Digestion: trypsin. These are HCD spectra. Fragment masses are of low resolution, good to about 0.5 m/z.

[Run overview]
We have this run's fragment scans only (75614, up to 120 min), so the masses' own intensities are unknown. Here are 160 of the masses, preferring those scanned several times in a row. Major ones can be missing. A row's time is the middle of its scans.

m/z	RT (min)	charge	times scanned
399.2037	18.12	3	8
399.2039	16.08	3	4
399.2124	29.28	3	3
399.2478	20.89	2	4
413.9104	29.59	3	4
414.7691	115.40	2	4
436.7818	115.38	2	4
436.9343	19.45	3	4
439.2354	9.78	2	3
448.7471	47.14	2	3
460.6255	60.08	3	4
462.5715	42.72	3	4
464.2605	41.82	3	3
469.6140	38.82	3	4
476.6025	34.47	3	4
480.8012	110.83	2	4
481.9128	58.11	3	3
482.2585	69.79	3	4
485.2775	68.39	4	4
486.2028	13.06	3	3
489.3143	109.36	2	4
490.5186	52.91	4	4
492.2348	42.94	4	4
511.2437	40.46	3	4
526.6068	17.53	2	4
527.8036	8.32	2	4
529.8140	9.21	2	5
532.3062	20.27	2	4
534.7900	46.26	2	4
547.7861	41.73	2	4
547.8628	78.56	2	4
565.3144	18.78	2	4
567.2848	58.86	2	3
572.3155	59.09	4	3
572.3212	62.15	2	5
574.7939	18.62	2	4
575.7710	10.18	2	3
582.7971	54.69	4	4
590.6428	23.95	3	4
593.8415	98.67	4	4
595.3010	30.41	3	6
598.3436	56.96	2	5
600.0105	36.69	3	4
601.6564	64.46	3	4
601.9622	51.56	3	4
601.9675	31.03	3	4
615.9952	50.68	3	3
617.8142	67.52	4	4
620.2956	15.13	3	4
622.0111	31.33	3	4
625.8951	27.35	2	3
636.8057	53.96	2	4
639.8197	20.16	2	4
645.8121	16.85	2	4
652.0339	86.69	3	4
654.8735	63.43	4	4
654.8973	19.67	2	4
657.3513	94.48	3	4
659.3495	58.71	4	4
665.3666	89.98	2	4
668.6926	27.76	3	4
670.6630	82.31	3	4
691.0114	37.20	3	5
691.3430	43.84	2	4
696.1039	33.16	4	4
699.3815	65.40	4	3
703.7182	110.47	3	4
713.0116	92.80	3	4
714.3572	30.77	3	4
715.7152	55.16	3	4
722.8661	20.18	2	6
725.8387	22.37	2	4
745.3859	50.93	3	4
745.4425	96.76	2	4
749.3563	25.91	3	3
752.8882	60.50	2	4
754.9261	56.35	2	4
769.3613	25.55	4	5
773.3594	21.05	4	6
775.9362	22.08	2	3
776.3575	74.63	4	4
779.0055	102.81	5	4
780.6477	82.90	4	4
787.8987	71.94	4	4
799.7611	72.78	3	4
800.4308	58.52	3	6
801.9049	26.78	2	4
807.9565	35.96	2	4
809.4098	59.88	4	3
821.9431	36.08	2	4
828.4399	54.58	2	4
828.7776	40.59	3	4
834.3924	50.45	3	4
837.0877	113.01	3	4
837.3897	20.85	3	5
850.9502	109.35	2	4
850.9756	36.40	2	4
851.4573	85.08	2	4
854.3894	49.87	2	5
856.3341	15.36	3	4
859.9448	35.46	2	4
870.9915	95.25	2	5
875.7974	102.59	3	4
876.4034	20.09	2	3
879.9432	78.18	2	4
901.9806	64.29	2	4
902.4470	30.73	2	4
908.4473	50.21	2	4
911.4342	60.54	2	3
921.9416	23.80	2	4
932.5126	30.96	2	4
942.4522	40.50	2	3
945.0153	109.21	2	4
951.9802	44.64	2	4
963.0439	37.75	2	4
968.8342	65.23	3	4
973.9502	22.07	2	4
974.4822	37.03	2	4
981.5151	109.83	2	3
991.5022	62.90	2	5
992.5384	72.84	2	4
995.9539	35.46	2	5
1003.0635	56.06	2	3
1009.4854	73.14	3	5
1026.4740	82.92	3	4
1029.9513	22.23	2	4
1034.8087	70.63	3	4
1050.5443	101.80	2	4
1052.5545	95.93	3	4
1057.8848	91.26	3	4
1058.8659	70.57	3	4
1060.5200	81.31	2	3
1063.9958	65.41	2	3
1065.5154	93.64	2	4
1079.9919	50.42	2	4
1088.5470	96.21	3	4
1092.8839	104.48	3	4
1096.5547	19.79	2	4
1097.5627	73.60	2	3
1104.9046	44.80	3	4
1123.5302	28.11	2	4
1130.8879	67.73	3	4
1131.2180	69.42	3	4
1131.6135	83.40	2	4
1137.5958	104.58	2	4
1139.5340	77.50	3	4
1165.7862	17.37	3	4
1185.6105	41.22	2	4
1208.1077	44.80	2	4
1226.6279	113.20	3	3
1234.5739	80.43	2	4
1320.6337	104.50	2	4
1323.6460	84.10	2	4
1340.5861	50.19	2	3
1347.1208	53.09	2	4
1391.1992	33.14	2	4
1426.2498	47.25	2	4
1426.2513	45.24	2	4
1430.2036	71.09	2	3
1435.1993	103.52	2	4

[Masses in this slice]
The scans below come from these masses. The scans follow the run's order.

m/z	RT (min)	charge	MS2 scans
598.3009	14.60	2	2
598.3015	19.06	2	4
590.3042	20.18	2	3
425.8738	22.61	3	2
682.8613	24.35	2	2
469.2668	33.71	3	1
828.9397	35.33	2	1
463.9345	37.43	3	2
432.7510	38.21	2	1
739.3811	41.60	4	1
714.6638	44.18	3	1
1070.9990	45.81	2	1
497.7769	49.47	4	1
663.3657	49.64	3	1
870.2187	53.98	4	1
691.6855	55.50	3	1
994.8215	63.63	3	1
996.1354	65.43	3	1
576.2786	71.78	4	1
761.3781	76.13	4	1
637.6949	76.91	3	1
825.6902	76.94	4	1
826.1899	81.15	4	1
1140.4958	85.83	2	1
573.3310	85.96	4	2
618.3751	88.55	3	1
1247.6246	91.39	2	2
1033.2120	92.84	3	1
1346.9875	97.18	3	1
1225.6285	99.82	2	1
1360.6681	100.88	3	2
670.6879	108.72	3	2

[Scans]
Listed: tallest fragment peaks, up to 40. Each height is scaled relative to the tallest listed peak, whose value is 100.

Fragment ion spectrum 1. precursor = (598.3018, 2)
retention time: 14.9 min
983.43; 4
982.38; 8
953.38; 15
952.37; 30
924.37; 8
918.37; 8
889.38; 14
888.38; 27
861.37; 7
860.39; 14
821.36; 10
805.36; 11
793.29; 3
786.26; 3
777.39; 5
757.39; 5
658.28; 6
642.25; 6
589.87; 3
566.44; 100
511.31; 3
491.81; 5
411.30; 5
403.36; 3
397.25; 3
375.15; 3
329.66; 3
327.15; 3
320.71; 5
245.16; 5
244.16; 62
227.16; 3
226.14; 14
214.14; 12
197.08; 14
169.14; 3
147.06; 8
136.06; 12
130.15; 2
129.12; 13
Match: GRPVTM(ox)YMPK [98%]
Explained peaks:
- 129.12: y1-H2O
- 136.06: immonium Y
- 147.06: y1
- 197.08: b2-NH3
- 214.14: b2
- 226.14: y2-H2O
- 244.16: y2
- 329.66: b6 2+
- 375.15: y3
- 491.81: y8 2+
- 511.31: b5
- 658.28: b6
- 786.26: y6
- 793.29: a7
- 821.36: b7
- 924.37: a8
- 952.37: b8
- 953.38: b8 13C
- 982.38: y8
- 983.43: y8 13C

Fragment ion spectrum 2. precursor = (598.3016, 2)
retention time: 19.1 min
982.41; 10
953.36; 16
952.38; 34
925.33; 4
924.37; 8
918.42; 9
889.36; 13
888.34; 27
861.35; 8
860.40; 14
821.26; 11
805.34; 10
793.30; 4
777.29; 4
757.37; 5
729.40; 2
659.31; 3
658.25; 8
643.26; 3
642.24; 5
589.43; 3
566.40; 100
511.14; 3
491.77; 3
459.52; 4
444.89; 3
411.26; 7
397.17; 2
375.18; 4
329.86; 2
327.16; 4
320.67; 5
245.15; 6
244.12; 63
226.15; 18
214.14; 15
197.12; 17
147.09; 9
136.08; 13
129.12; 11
The same precursor as scan 1, but 4 min later. The peaks in common include that scan's b6, b7, b8, y1, y2, y3, y8 and y8 2+.
Match: GRPVTM(ox)YMPK [99%]
Explained peaks:
- 129.12: y1-H2O
- 136.08: immonium Y
- 147.09: y1
- 197.12: b2-NH3
- 214.14: b2
- 226.15: y2-H2O
- 244.12: y2
- 375.18: y3
- 411.26: b7 2+
- 491.77: y8 2+
- 511.14: b5
- 589.43: parent-H2O 2+
- 658.25: b6
- 659.31: b6 13C
- 793.30: a7
- 821.26: b7
- 924.37: a8
- 952.38: b8
- 953.36: b8 13C
- 982.41: y8

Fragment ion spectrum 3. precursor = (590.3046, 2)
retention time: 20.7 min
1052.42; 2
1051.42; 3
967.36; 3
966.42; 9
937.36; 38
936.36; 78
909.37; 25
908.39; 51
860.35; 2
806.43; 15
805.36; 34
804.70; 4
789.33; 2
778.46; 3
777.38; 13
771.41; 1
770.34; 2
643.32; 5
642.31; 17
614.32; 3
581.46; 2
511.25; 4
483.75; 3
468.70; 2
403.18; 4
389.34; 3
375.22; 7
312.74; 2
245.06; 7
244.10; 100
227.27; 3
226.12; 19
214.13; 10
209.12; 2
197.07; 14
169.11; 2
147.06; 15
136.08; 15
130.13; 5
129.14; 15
Compared with scan 2, the neutral mass is about 15.99 Da lighter. Shared peaks include scan 2's b2, b5, y1, y2 and y3. Moved by the same mass, divided by the ion's charge: that scan's b6 to 642.31, b7 to 805.36, b7 2+ to 403.18, b8 to 936.36, y8 to 966.42.
Match: GRPVTMYMPK [99%]
Explained peaks:
- 129.14: y1-H2O
- 136.08: immonium Y
- 147.06: y1
- 197.07: b2-NH3
- 214.13: b2
- 226.12: y2-H2O
- 244.10: y2
- 375.22: y3
- 403.18: b7 2+
- 483.75: y8 2+
- 511.25: b5
- 614.32: a6
- 642.31: b6
- 643.32: b6 13C
- 770.34: y6
- 771.41: y6 13C
- 777.38: a7
- 805.36: b7
- 806.43: b7 13C
- 908.39: a8
- 936.36: b8
- 937.36: b8 13C
- 966.42: y8
- 967.36: y8 13C

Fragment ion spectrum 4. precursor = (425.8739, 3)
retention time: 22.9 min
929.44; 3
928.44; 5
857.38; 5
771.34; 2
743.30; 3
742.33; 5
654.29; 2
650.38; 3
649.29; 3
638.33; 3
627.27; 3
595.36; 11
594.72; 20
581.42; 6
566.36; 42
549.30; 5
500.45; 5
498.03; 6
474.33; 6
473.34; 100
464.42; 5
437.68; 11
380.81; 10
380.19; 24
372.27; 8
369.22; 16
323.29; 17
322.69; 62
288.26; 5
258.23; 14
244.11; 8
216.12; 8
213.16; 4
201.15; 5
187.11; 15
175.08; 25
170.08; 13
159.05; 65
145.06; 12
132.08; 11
Match: SGWADDERALR [99%]
Explained peaks:
- 145.06: b2
- 159.05: immonium W
- 175.08: y1
- 258.23: y4 2+
- 288.26: y2
- 322.69: y5 2+
- 380.19: y6 2+
- 437.68: y7 2+
- 464.42: y8-H2O 2+
- 473.34: y8 2+
- 566.36: y9 2+
- 594.72: y10 2+
- 857.38: y7-NH3
- 928.44: y8-NH3
- 929.44: y8-NH3 13C

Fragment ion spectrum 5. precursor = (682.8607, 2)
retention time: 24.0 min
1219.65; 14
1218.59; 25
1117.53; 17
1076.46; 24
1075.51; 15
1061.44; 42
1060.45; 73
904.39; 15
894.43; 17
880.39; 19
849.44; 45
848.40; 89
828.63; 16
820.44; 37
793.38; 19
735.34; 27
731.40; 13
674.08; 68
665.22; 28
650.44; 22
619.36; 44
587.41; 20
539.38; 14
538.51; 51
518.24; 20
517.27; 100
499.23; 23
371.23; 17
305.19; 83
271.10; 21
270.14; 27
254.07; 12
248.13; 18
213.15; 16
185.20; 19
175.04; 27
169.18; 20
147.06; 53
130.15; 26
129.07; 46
Match: GGRYTVTLPDGTK [99%]
Explained peaks:
- 129.07: y1-H2O
- 147.06: y1
- 248.13: y2
- 254.07: b3-NH3
- 271.10: b3
- 305.19: y3
- 499.23: y5-H2O
- 517.27: y5
- 674.08: parent-H2O 2+
- 731.40: y7
- 735.34: b7
- 848.40: b8
- 849.44: b8 13C
- 1060.45: b10
- 1061.44: b10 13C
- 1076.46: y10-H2O
- 1117.53: b11
- 1218.59: b12
- 1219.65: b12 13C

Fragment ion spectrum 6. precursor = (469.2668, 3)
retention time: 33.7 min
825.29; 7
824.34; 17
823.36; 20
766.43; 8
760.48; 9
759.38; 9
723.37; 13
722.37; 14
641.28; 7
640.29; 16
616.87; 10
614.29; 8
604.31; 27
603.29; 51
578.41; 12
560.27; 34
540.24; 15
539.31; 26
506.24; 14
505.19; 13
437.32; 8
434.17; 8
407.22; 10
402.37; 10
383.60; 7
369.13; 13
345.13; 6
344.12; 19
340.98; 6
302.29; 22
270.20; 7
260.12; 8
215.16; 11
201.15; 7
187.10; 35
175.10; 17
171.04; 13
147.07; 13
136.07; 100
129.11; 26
Match: IAREIGYPVM(ox)IK [99%]
Explained peaks:
- 129.11: y1-H2O
- 136.07: immonium Y
- 147.07: y1
- 171.04: b3 2+
- 260.12: y2
- 302.29: y5 2+
- 383.60: y6 2+
- 402.37: b7 2+
- 407.22: y3
- 506.24: y4
- 603.29: y5
- 604.31: y5 13C
- 640.29: b6
- 641.28: b6 13C
- 766.43: y6
- 823.36: y7

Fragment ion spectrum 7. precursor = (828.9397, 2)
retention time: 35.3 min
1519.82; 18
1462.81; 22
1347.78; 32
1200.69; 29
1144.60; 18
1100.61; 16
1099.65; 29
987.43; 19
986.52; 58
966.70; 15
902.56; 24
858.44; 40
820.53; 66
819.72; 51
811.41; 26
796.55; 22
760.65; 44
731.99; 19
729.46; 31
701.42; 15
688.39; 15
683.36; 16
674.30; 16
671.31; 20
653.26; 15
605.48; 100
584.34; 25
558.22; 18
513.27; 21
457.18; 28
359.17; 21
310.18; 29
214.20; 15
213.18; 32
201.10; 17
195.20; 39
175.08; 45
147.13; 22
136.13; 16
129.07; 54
Match: HGDFTIKEAQLLER [99%]
Explained peaks:
- 175.08: y1
- 195.20: b2
- 310.18: b3
- 457.18: b4
- 513.27: y4-NH3
- 558.22: b5
- 653.26: b6-H2O
- 671.31: b6
- 674.30: y11 2+
- 729.46: y6
- 731.99: y12 2+
- 760.65: y13 2+
- 819.72: parent-H2O 2+
- 858.44: y7
- 986.52: y8
- 987.43: y8 13C
- 1099.65: y9
- 1100.61: y9 13C
- 1200.69: y10
- 1347.78: y11
- 1462.81: y12
- 1519.82: y13

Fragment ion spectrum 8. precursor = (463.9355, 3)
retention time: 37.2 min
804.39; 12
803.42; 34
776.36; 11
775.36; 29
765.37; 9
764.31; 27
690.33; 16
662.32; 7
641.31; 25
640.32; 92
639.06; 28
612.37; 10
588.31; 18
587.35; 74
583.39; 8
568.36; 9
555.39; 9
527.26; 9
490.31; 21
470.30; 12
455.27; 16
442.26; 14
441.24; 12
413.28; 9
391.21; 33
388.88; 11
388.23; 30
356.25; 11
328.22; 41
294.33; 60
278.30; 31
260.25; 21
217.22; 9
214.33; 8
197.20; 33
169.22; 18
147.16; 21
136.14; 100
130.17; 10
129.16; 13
Against scan 6, the neutral mass is about 15.99 Da lighter. The peaks in common include that scan's b6, y1 and y2. Shifted by that mass, divided by the ion's charge: that scan's y3 to 391.21, y4 to 490.31, y5 to 587.35, y5 2+ to 294.33.
Match: IAREIGYPVMIK [99%]
Explained peaks:
- 129.16: y1-H2O
- 136.14: immonium Y
- 147.16: y1
- 260.25: y2
- 294.33: y5 2+
- 391.21: y3
- 470.30: b4
- 490.31: y4
- 555.39: a5
- 583.39: b5
- 587.35: y5
- 588.31: y5 13C
- 639.06: y11 2+
- 640.32: b6
- 641.31: b6 13C
- 803.42: b7
- 804.39: b7 13C

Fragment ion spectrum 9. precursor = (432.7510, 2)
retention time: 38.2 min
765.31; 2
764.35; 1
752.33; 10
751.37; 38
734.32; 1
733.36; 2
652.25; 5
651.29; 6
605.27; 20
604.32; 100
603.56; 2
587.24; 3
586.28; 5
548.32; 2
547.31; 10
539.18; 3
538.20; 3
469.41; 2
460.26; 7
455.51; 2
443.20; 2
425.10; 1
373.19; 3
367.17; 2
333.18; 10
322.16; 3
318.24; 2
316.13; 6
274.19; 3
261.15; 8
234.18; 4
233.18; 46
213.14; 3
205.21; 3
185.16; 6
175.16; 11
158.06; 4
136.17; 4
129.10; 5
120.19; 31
Match: LFGAKSNK [95%]
Explained peaks:
- 120.19: immonium F
- 129.10: y1-H2O
- 233.18: a2
- 274.19: y5 2+
- 318.24: b3
- 547.31: y5
- 548.32: y5 13C
- 604.32: y6
- 605.27: y6 13C
- 733.36: y7-H2O
- 751.37: y7
- 752.33: y7 13C

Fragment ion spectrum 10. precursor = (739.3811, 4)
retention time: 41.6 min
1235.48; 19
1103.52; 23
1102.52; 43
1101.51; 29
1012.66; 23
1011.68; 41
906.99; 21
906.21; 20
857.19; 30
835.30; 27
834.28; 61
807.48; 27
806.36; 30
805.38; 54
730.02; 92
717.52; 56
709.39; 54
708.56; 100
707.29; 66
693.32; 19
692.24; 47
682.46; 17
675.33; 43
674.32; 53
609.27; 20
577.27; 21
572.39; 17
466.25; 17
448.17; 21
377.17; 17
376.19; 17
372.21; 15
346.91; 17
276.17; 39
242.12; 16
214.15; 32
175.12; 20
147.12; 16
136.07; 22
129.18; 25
Match: YAHAGGYNPPIVVIHGNQVKDLPDSYK with an M+2 precursor [85%]
Explained peaks:
- 129.18: y1-H2O
- 136.07: immonium Y
- 147.12: y1
- 372.21: b3
- 466.25: b9 2+
- 609.27: y5
- 682.46: y12 2+
- 707.29: y19 3+
- 834.28: b8
- 835.30: b8 13C
- 857.19: y15 2+
- 1011.68: y18 2+

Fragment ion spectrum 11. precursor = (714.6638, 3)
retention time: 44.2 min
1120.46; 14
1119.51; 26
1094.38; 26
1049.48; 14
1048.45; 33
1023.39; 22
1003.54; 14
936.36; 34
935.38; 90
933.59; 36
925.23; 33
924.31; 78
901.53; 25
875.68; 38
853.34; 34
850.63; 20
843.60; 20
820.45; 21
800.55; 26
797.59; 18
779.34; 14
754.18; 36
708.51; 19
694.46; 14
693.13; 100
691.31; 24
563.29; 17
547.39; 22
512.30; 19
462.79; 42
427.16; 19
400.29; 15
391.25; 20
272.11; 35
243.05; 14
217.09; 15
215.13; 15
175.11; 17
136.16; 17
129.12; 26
Match: HDGEAEDVAVALN(deam)EQYQPR [98%]
Explained peaks:
- 136.16: immonium Y
- 175.11: y1
- 272.11: y2
- 400.29: y3
- 427.16: b8 2+
- 462.79: b9 2+
- 512.30: b10 2+
- 563.29: y4
- 691.31: y5
- 754.18: b7
- 820.45: y6
- 843.60: y15-H2O 2+
- 853.34: b8
- 924.31: b9
- 925.23: b9 13C
- 935.38: y7
- 936.36: y7 13C
- 1023.39: b10
- 1048.45: y8
- 1049.48: y8 13C
- 1094.38: b11
- 1119.51: y9
- 1120.46: y9 13C

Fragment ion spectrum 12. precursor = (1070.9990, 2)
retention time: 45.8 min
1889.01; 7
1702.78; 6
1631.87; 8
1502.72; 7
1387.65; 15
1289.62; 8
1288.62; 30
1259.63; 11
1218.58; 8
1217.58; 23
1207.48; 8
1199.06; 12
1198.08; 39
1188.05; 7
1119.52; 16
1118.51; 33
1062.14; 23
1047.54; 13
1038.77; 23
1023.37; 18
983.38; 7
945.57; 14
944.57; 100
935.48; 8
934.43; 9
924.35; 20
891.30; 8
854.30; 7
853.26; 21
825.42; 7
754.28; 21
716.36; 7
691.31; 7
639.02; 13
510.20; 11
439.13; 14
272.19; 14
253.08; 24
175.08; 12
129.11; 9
Against scan 11, this peptide measures about 0.99 Da lighter. The peaks in common include that scan's b7, b8, b9, b10, y1, y2 and y5.
Match: HDGEAEDVAVALNEQYQPR [99%]
Explained peaks:
- 175.08: y1
- 253.08: b2
- 272.19: y2
- 439.13: b4
- 510.20: b5
- 639.02: b6
- 691.31: y5
- 754.28: b7
- 825.42: a8
- 853.26: b8
- 854.30: b8 13C
- 924.35: b9
- 934.43: y7
- 944.57: y17 2+
- 1023.37: b10
- 1047.54: y8
- 1062.14: parent-H2O 2+
- 1118.51: y9
- 1119.52: y9 13C
- 1207.48: b12
- 1217.58: y10
- 1218.58: y10 13C
- 1288.62: y11
- 1289.62: y11 13C
- 1387.65: y12
- 1502.72: y13
- 1631.87: y14
- 1702.78: y15
- 1889.01: y17

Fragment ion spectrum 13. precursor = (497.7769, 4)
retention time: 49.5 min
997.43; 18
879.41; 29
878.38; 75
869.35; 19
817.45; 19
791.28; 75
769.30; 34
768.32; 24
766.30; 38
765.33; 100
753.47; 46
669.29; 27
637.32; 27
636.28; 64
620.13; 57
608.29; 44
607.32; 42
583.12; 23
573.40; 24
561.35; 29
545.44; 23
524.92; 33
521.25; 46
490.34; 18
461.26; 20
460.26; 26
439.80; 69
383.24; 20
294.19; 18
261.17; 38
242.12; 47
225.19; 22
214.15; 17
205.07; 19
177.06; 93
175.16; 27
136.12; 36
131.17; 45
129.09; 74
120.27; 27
Match: LQIKVNDEGIIEDARFK [99%]
Explained peaks:
- 129.09: y1-H2O
- 214.15: a2
- 242.12: b2
- 261.17: y4 2+
- 294.19: y2
- 383.24: y6 2+
- 439.80: y7 2+
- 490.34: b9-H2O 2+
- 521.25: y4
- 524.92: y9 2+
- 545.44: y14 3+
- 583.12: y15 3+
- 636.28: y5
- 637.32: y5 13C
- 753.47: y13 2+
- 765.33: y6
- 766.30: y6 13C
- 817.45: y14 2+
- 878.38: y7
- 879.41: y7 13C
- 997.43: b9

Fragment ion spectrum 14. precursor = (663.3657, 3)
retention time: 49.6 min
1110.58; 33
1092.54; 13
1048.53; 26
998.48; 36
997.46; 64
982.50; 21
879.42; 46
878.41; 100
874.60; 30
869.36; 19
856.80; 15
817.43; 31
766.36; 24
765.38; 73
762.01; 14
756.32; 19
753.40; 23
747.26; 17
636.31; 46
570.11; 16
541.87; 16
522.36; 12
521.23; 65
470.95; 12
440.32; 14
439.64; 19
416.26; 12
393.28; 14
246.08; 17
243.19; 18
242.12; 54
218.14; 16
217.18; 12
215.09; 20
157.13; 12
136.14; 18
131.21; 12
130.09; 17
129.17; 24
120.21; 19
Same neutral mass as scan 13, at another charge and at about the same time. Shared peaks include that scan's b9, y4, y5, y6, y7, y7 2+, y13 2+ and y14 2+.
Match: LQIKVNDEGIIEDARFK [99%]
Explained peaks:
- 242.12: b2
- 393.28: y10 3+
- 439.64: y7 2+
- 470.95: b8 2+
- 521.23: y4
- 522.36: y4 13C
- 636.31: y5
- 747.26: y6-H2O
- 753.40: y13 2+
- 765.38: y6
- 766.36: y6 13C
- 817.43: y14 2+
- 878.41: y7
- 879.42: y7 13C
- 997.46: b9
- 998.48: b9 13C
- 1048.53: y9
- 1092.54: b10-H2O
- 1110.58: b10

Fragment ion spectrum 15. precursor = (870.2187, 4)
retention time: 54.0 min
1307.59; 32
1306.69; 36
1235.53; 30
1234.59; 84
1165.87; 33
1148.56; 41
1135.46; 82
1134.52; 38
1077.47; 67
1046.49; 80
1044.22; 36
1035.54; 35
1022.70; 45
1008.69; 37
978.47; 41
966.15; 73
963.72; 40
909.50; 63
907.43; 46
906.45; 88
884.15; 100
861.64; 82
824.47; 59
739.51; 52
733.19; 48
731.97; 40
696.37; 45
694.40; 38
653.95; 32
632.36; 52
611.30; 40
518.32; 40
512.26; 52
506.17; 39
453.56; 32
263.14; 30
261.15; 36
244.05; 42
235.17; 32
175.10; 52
Match: AAAQPHRFVGIN(deam)QAGQVALLQTQGNPDGHVILR [85%] or AAAQPHRFVGINQ(deam)AGQVALLQTQGNPDGHVILR [10%]
Explained peaks under the best match:
- 175.10: y1
- 518.32: b10 2+
- 611.30: y17 3+
- 632.36: b12 2+
- 653.95: y18 3+ or y12 2+
- 694.40: y6
- 696.37: b13 2+ or y20 3+
- 731.97: b14 2+
- 824.47: b16 2+
- 906.45: y8
- 907.43: y8 13C
- 909.50: b18 2+
- 966.15: b19 2+
- 978.47: b9
- 1008.69: y19 2+
- 1022.70: b20 2+
- 1035.54: b10
- 1044.22: y20 2+
- 1046.49: y29 3+
- 1077.47: y10
- 1148.56: b11
- 1165.87: y22 2+
- 1306.69: y12
- 1307.59: y12 13C

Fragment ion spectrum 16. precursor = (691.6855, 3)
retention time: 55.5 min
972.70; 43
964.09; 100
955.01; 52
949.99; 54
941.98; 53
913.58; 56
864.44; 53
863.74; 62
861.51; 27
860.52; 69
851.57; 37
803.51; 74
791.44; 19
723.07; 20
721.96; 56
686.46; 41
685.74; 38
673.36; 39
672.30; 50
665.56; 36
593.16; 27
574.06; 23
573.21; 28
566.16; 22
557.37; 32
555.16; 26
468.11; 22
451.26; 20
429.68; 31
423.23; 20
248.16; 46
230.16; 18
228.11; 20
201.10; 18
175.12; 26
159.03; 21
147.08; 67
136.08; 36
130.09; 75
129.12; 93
Match: (pyro)-QELNYLWREERPEVTK [99%]
Explained peaks:
- 129.12: y1-H2O
- 136.08: immonium Y
- 147.08: y1
- 159.03: immonium W
- 230.16: y2-H2O
- 248.16: y2
- 429.68: y7 2+
- 451.26: b4-NH3
- 468.11: b4
- 555.16: y5-H2O
- 573.21: y5
- 665.56: y10 2+
- 685.74: parent-H2O 3+
- 721.96: y11 2+
- 803.51: y12 2+
- 860.52: y13 2+
- 863.74: b13 2+
- 913.58: b14 2+
- 964.09: b15 2+

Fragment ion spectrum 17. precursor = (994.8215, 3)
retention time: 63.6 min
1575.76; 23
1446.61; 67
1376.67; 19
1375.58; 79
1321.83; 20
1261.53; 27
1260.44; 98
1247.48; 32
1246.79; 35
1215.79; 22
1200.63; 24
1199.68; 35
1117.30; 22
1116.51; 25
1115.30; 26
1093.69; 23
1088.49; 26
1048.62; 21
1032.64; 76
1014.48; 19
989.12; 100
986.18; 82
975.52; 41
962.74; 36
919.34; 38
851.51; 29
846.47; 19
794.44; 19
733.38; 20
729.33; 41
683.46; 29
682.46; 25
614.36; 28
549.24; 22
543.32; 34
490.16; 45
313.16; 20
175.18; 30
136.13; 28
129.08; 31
Match: ALRPDEDRLSPLHSVYVDQWDWER [90%]
Explained peaks:
- 136.13: immonium Y
- 175.18: y1
- 313.16: a3
- 490.16: y3
- 682.46: b12 2+ or b6
- 729.33: y17 3+
- 794.44: b14 2+
- 919.34: y6
- 989.12: parent-H2O 3+
- 1032.64: b18 2+
- 1048.62: b9-H2O
- 1093.69: y17 2+
- 1115.30: y8-H2O
- 1215.79: y19 2+
- 1246.79: b21 2+
- 1321.83: y21 2+

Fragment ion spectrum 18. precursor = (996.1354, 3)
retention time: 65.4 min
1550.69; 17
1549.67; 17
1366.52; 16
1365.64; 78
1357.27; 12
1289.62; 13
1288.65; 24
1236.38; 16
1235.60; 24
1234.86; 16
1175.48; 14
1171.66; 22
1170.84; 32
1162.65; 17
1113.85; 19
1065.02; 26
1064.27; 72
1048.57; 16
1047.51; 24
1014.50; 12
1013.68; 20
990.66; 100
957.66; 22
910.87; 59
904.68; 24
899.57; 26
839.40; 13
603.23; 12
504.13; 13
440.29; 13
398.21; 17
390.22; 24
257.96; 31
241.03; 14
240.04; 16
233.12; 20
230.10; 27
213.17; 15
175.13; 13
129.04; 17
Match: QEPYENVTLDVEEQHQGSVMQALGER [90%]
Explained peaks:
- 175.13: y1
- 230.10: a2
- 240.04: b2-H2O
- 257.96: b2
- 899.57: y16 2+
- 910.87: y24 3+
- 1013.68: y18 2+
- 1047.51: y10
- 1048.57: y10 13C
- 1064.27: y19 2+
- 1113.85: y20 2+
- 1170.84: y21 2+
- 1175.48: y11
- 1234.86: y22 2+
- 1288.65: b11
- 1289.62: b11 13C
- 1365.64: y24 2+

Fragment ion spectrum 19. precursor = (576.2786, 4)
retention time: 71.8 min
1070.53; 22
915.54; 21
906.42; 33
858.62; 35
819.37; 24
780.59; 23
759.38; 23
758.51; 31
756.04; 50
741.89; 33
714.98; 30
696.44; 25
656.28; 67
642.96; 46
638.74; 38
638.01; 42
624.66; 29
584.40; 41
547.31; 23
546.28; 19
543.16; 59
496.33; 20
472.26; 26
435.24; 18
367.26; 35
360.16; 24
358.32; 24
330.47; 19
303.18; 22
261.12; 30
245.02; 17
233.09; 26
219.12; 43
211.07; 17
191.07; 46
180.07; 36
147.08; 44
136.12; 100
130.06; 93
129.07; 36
Match: (carb)-M(ox)KTIEVDDELYSYIASHTK [80%] or M(ox)K(carb)TIEVDDELYSYIASHTK [5%]
Explained peaks under the best match:
- 129.07: y1-H2O
- 130.06: y1-NH3
- 136.12: immonium Y
- 147.08: y1
- 191.07: b1
- 211.07: b3 2+
- 472.26: y4
- 496.33: b8 2+
- 543.16: y5
- 656.28: y6 or y11 2+
- 819.37: y7
- 906.42: y8

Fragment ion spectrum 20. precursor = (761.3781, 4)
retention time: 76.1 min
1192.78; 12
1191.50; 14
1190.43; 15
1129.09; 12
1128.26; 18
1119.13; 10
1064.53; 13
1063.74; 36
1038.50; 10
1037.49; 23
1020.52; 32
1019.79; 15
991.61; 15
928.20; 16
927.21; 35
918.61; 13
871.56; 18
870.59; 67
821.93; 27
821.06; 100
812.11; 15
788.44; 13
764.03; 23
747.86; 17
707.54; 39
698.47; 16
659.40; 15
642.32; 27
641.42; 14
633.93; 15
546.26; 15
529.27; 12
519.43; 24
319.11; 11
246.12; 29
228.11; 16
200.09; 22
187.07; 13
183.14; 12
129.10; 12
Match: QVGFNLEESGELVNLFNDPQRHSADVK [99%]
Explained peaks:
- 129.10: y1-H2O
- 200.09: a2
- 228.11: b2
- 246.12: y2
- 519.43: y9 2+ or y5
- 529.27: b5-NH3
- 546.26: b5
- 633.93: y11 2+
- 642.32: b6-NH3
- 659.40: b6
- 707.54: y12 2+
- 764.03: y13 2+
- 788.44: b7
- 812.11: y14-H2O 2+
- 821.06: y14 2+
- 870.59: y15 2+
- 927.21: y16 2+
- 991.61: y17 2+
- 1019.79: y18 2+
- 1037.49: y9
- 1038.50: y9 13C
- 1063.74: y19 2+
- 1119.13: y20-H2O 2+
- 1128.26: y20 2+
- 1190.43: b11
- 1191.50: b11 13C
- 1192.78: y21 2+

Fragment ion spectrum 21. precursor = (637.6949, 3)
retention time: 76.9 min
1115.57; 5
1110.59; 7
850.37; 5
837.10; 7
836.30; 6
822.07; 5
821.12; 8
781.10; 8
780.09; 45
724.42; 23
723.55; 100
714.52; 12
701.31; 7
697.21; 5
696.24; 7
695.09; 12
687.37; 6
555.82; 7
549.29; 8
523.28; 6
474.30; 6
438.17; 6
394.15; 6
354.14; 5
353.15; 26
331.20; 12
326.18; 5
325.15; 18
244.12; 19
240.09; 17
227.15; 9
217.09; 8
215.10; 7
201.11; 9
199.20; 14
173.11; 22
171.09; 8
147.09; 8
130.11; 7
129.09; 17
Match: (pyro)-QQIIGLAEVRDVFKSPK [99%]
Explained peaks:
- 129.09: y1-H2O
- 147.09: y1
- 227.15: y2-NH3
- 240.09: b2
- 244.12: y2
- 325.15: a3
- 331.20: y3
- 353.15: b3
- 354.14: b3 13C
- 523.28: b5
- 687.37: y6-H2O
- 695.09: y12 2+
- 714.52: y13-H2O 2+
- 723.55: y13 2+
- 780.09: y14 2+

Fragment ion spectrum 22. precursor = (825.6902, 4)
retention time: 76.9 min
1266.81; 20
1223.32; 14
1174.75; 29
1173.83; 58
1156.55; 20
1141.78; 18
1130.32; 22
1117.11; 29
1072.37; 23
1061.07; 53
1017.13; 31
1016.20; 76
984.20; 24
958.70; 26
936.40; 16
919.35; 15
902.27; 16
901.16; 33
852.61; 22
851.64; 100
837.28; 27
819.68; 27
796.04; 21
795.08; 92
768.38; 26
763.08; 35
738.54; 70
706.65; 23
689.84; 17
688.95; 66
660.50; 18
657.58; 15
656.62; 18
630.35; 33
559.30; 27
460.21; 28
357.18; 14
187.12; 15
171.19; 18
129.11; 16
Match: VALQDAGLSVSDIDDVILVGGQTRMPM(ox)VQKK [50%] or VALQDAGLSVSDIDDVILVGGQTRM(ox)PMVQKK [40%]
Explained peaks under the best match:
- 129.11: y1-H2O
- 171.19: b2
- 660.50: y11 2+
- 688.95: y12 2+
- 738.54: y13 2+
- 768.38: b8
- 795.08: y14 2+
- 851.64: y15 2+
- 901.16: y16 2+
- 936.40: b10-H2O
- 958.70: y17 2+
- 1016.20: y18 2+
- 1072.37: y19 2+
- 1130.32: y20 2+
- 1156.55: b12
- 1173.83: y21 2+
- 1223.32: y22 2+
- 1266.81: y23 2+

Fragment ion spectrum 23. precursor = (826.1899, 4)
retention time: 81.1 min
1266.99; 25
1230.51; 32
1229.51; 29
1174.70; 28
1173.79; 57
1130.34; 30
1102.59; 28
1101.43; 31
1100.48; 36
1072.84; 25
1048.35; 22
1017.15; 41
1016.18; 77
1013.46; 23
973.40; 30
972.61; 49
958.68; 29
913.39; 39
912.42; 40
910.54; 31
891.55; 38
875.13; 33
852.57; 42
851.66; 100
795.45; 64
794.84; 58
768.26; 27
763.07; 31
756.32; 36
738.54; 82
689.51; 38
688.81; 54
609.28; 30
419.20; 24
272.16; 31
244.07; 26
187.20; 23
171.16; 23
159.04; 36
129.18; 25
Match: VALQDAGLSVSDIDDVILVGGQTRMPM(ox)VQKK with an M+2 precursor [50%] or VALQDAGLSVSDIDDVILVGGQTRM(ox)PMVQKK with an M+2 precursor [35%]
Explained peaks under the best match:
- 129.18: y1-H2O
- 171.16: b2
- 688.81: y12 2+
- 738.54: y13 2+
- 768.26: b8
- 794.84: y14 2+
- 851.66: y15 2+
- 958.68: y17 2+
- 1013.46: a11
- 1016.18: y18 2+
- 1072.84: y19 2+
- 1130.34: y20 2+
- 1173.79: y21 2+
- 1266.99: y23 2+

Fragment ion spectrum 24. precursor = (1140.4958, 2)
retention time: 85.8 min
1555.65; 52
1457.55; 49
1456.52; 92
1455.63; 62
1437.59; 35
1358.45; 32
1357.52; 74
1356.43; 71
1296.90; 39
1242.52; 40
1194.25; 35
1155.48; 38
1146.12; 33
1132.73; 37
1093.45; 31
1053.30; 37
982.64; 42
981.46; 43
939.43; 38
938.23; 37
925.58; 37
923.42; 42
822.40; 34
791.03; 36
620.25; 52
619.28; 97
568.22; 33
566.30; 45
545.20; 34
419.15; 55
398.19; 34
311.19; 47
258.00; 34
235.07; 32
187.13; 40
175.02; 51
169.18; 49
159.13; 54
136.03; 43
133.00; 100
Match: EGAASFYVVDTSDFGN(deam)SGNWR [80%] or EGAASFYVVDTSDFGNSGN(deam)WR [10%]
Explained peaks under the best match:
- 136.03: immonium Y
- 175.02: y1
- 187.13: b2
- 258.00: b3
- 311.19: b4-H2O
- 398.19: b5-H2O
- 545.20: b6-H2O
- 619.28: y5
- 620.25: y5 13C
- 938.23: y8
- 1053.30: y9
- 1356.43: y12
- 1357.52: y12 13C
- 1455.63: y13

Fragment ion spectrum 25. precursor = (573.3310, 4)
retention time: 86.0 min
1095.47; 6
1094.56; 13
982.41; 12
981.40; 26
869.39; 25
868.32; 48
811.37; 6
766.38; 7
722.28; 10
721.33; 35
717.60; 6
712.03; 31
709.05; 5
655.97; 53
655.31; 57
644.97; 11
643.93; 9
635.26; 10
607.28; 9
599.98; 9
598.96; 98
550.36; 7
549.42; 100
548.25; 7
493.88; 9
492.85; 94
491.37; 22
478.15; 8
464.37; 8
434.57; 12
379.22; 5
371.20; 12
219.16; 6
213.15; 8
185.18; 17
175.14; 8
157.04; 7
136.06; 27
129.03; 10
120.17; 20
Match: HQIVENFLLVLGVSPEIARR [99%]
Explained peaks:
- 120.17: immonium F
- 157.04: y1-H2O
- 175.14: y1
- 371.20: y6 2+
- 379.22: b3
- 434.57: b7 2+
- 464.37: y8 2+
- 478.15: b4
- 491.37: b8 2+
- 492.85: y9 2+
- 548.25: b9 2+
- 549.42: y10 2+
- 598.96: y11 2+
- 607.28: b5
- 644.97: b11-H2O 2+
- 655.31: y12 2+
- 712.03: y13 2+
- 721.33: b6
- 722.28: b6 13C
- 766.38: b14-H2O 2+
- 811.37: y7-NH3
- 868.32: b7
- 869.39: b7 13C
- 981.40: b8
- 982.41: b8 13C
- 1094.56: b9
- 1095.47: b9 13C

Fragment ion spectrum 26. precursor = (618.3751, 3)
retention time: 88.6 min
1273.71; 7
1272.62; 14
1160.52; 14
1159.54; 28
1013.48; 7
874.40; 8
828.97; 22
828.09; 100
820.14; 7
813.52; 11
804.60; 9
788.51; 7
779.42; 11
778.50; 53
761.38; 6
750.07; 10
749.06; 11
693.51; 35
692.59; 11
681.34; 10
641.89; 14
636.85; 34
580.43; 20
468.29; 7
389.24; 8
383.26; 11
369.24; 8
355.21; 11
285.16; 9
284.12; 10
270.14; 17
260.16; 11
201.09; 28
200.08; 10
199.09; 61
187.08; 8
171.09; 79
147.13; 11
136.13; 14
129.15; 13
Match: VVVGLLLGEVIRTN(deam)ELK [95%]
Explained peaks:
- 129.15: y1-H2O
- 147.13: y1
- 171.09: a2
- 199.09: b2
- 260.16: y2
- 270.14: a3
- 355.21: b4
- 389.24: y3
- 468.29: b5
- 580.43: y10 2+
- 636.85: y11 2+
- 693.51: y12 2+
- 761.38: y6
- 778.50: y14 2+
- 788.51: b15-H2O 2+
- 828.09: y15 2+
- 874.40: y7
- 1159.54: y10
- 1160.52: y10 13C
- 1272.62: y11
- 1273.71: y11 13C

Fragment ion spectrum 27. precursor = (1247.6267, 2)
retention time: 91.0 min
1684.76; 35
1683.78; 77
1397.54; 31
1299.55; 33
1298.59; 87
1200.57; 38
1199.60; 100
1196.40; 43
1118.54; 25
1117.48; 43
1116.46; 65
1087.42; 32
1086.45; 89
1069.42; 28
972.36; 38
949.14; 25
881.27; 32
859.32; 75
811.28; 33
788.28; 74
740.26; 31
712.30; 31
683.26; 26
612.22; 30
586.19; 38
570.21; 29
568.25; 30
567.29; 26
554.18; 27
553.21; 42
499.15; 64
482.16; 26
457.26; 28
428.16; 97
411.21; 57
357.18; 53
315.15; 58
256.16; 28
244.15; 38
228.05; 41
Match: LNEALAAQGDNVVINLASDEYFK [98%]
Explained peaks:
- 228.05: b2
- 357.18: b3
- 411.21: b4-NH3
- 428.16: b4
- 457.26: y3
- 568.25: y4-H2O
- 586.19: y4
- 612.22: b6
- 683.26: b7
- 788.28: y6
- 811.28: b8
- 859.32: y7
- 972.36: y8
- 1086.45: y9
- 1087.42: y9 13C
- 1196.40: b12
- 1199.60: y10
- 1200.57: y10 13C
- 1298.59: y11
- 1299.55: y11 13C
- 1397.54: y12
- 1683.78: y15
- 1684.76: y15 13C

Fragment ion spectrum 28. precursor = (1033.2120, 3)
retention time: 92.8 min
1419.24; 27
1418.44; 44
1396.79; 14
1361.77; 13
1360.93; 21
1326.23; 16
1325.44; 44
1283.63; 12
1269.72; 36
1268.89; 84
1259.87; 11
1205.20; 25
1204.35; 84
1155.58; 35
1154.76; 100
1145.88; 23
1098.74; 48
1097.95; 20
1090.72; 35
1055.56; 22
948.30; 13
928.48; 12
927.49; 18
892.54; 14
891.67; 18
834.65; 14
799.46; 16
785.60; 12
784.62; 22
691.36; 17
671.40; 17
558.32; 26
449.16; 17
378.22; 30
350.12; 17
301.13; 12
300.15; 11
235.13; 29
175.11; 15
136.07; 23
Match: no reliable match

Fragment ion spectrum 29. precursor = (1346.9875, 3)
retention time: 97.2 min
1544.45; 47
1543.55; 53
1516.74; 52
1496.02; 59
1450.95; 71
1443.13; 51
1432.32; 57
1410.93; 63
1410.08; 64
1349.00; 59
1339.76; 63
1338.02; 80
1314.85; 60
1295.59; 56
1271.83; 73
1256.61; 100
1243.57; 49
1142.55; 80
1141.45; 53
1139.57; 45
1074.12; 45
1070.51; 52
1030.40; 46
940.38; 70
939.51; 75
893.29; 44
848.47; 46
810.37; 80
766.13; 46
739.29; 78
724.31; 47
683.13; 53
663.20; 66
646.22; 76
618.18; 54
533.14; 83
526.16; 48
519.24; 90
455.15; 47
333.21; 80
Match: SSFNNINASISSINAYKQAVVSAQSSLDAMEAGYSVGTR with an M+1 precursor [60%] or SSFNNINASISSINAYKQ(deam)AVVSAQSSLDAMEAGYSVGTR [10%] or SSFNNINASISSIN(deam)AYKQAVVSAQSSLDAMEAGYSVGTR [10%] or SSFNNINASISSINAYKQAVVSAQ(deam)SSLDAMEAGYSVGTR [5%]
Explained peaks under the best match:
- 333.21: y3
- 519.24: y5
- 663.20: b6
- 739.29: y7
- 810.37: y8
- 848.47: b8
- 939.51: y9
- 1070.51: y10
- 1141.45: y11
- 1256.61: y12
- 1295.59: y25 2+
- 1496.02: y29 2+
- 1543.55: y15
- 1544.45: y15 13C

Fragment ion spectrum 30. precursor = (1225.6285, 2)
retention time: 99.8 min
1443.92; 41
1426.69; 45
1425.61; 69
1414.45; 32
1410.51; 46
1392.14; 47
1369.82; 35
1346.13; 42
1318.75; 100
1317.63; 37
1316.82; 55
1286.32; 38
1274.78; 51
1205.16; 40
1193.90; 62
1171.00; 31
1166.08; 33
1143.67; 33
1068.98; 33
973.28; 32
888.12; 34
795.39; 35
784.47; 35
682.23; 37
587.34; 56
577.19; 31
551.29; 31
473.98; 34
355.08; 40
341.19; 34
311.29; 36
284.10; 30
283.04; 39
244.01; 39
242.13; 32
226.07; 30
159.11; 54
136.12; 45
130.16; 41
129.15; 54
Match: M(ox)YKENITEPEILASLDELIGR [90%]
Explained peaks:
- 136.12: immonium Y
- 283.04: a2
- 311.29: b2
- 551.29: b4-NH3
- 587.34: y5
- 682.23: b5
- 795.39: b6
- 973.28: y9
- 1425.61: y13
- 1426.69: y13 13C

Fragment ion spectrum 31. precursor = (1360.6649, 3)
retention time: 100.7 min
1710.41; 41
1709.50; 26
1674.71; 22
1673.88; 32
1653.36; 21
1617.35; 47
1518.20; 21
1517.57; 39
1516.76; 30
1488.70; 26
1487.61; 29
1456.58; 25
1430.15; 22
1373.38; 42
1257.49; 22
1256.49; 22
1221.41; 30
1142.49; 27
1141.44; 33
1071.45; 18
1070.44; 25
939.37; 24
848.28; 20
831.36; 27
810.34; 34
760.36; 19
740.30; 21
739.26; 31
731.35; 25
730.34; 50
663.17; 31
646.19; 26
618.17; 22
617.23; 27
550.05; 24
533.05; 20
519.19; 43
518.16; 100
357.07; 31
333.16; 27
Match: unassigned

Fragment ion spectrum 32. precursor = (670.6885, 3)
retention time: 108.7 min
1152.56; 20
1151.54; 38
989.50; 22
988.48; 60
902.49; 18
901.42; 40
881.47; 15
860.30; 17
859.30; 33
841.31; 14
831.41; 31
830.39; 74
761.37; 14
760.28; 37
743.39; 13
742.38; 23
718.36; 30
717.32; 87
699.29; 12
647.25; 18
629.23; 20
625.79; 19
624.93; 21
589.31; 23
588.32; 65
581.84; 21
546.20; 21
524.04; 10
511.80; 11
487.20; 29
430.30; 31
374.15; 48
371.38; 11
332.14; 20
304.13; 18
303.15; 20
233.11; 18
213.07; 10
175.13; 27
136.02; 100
Match: K(carb)STAESIVYSALETLAQR [45%] or (carb)-KSTAESIVYSALETLAQR [40%]
Explained peaks under the best match:
- 136.02: immonium Y
- 175.13: y1
- 303.15: y2
- 332.14: a3
- 374.15: y3
- 430.30: b8 2+
- 487.20: y4
- 511.80: b9 2+
- 546.20: b10-H2O 2+
- 581.84: b11-H2O 2+
- 588.32: y5
- 589.31: y5 13C
- 629.23: b6-H2O
- 647.25: b6
- 699.29: y6-H2O
- 717.32: y6
- 718.36: y6 13C
- 742.38: b7-H2O
- 743.39: b7-H2O 13C
- 760.28: b7
- 761.37: b7 13C
- 830.39: y7
- 831.41: y7 13C
- 841.31: b8-H2O
- 859.30: b8
- 860.30: b8 13C
- 901.42: y8
- 902.49: y8 13C
- 988.48: y9
- 989.50: y9 13C
- 1151.54: y10
- 1152.56: y10 13C

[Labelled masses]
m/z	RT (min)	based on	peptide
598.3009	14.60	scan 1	GRPVTM(ox)YMPK
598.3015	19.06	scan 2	GRPVTM(ox)YMPK
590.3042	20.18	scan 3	GRPVTMYMPK
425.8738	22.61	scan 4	SGWADDERALR
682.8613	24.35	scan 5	GGRYTVTLPDGTK
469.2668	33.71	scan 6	IAREIGYPVM(ox)IK
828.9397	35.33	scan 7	HGDFTIKEAQLLER
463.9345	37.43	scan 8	IAREIGYPVMIK
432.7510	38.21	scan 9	LFGAKSNK
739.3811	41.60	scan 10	YAHAGGYNPPIVVIHGNQVKDLPDSYK with an M+2 precursor
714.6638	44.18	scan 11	HDGEAEDVAVALN(deam)EQYQPR
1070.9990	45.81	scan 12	HDGEAEDVAVALNEQYQPR
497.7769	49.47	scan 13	LQIKVNDEGIIEDARFK
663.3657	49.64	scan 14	LQIKVNDEGIIEDARFK
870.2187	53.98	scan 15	AAAQPHRFVGIN(deam)QAGQVALLQTQGNPDGHVILR (site uncertain)
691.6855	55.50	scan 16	(pyro)-QELNYLWREERPEVTK
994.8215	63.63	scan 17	ALRPDEDRLSPLHSVYVDQWDWER
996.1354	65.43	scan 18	QEPYENVTLDVEEQHQGSVMQALGER
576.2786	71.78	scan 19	(carb)-M(ox)KTIEVDDELYSYIASHTK (site uncertain)
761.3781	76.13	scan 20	QVGFNLEESGELVNLFNDPQRHSADVK
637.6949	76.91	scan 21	(pyro)-QQIIGLAEVRDVFKSPK
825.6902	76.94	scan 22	VALQDAGLSVSDIDDVILVGGQTRMPM(ox)VQKK (site uncertain)
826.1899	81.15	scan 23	VALQDAGLSVSDIDDVILVGGQTRMPM(ox)VQKK with an M+2 precursor (site uncertain)
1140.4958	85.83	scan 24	EGAASFYVVDTSDFGN(deam)SGNWR (site uncertain)
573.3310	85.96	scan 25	HQIVENFLLVLGVSPEIARR
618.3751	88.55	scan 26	VVVGLLLGEVIRTN(deam)ELK
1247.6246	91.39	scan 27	LNEALAAQGDNVVINLASDEYFK
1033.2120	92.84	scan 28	unknown
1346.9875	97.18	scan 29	SSFNNINASISSINAYKQAVVSAQSSLDAMEAGYSVGTR with an M+1 precursor (modification uncertain)
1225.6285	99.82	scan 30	M(ox)YKENITEPEILASLDELIGR
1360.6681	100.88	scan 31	unknown
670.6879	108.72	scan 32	K(carb)STAESIVYSALETLAQR (site uncertain)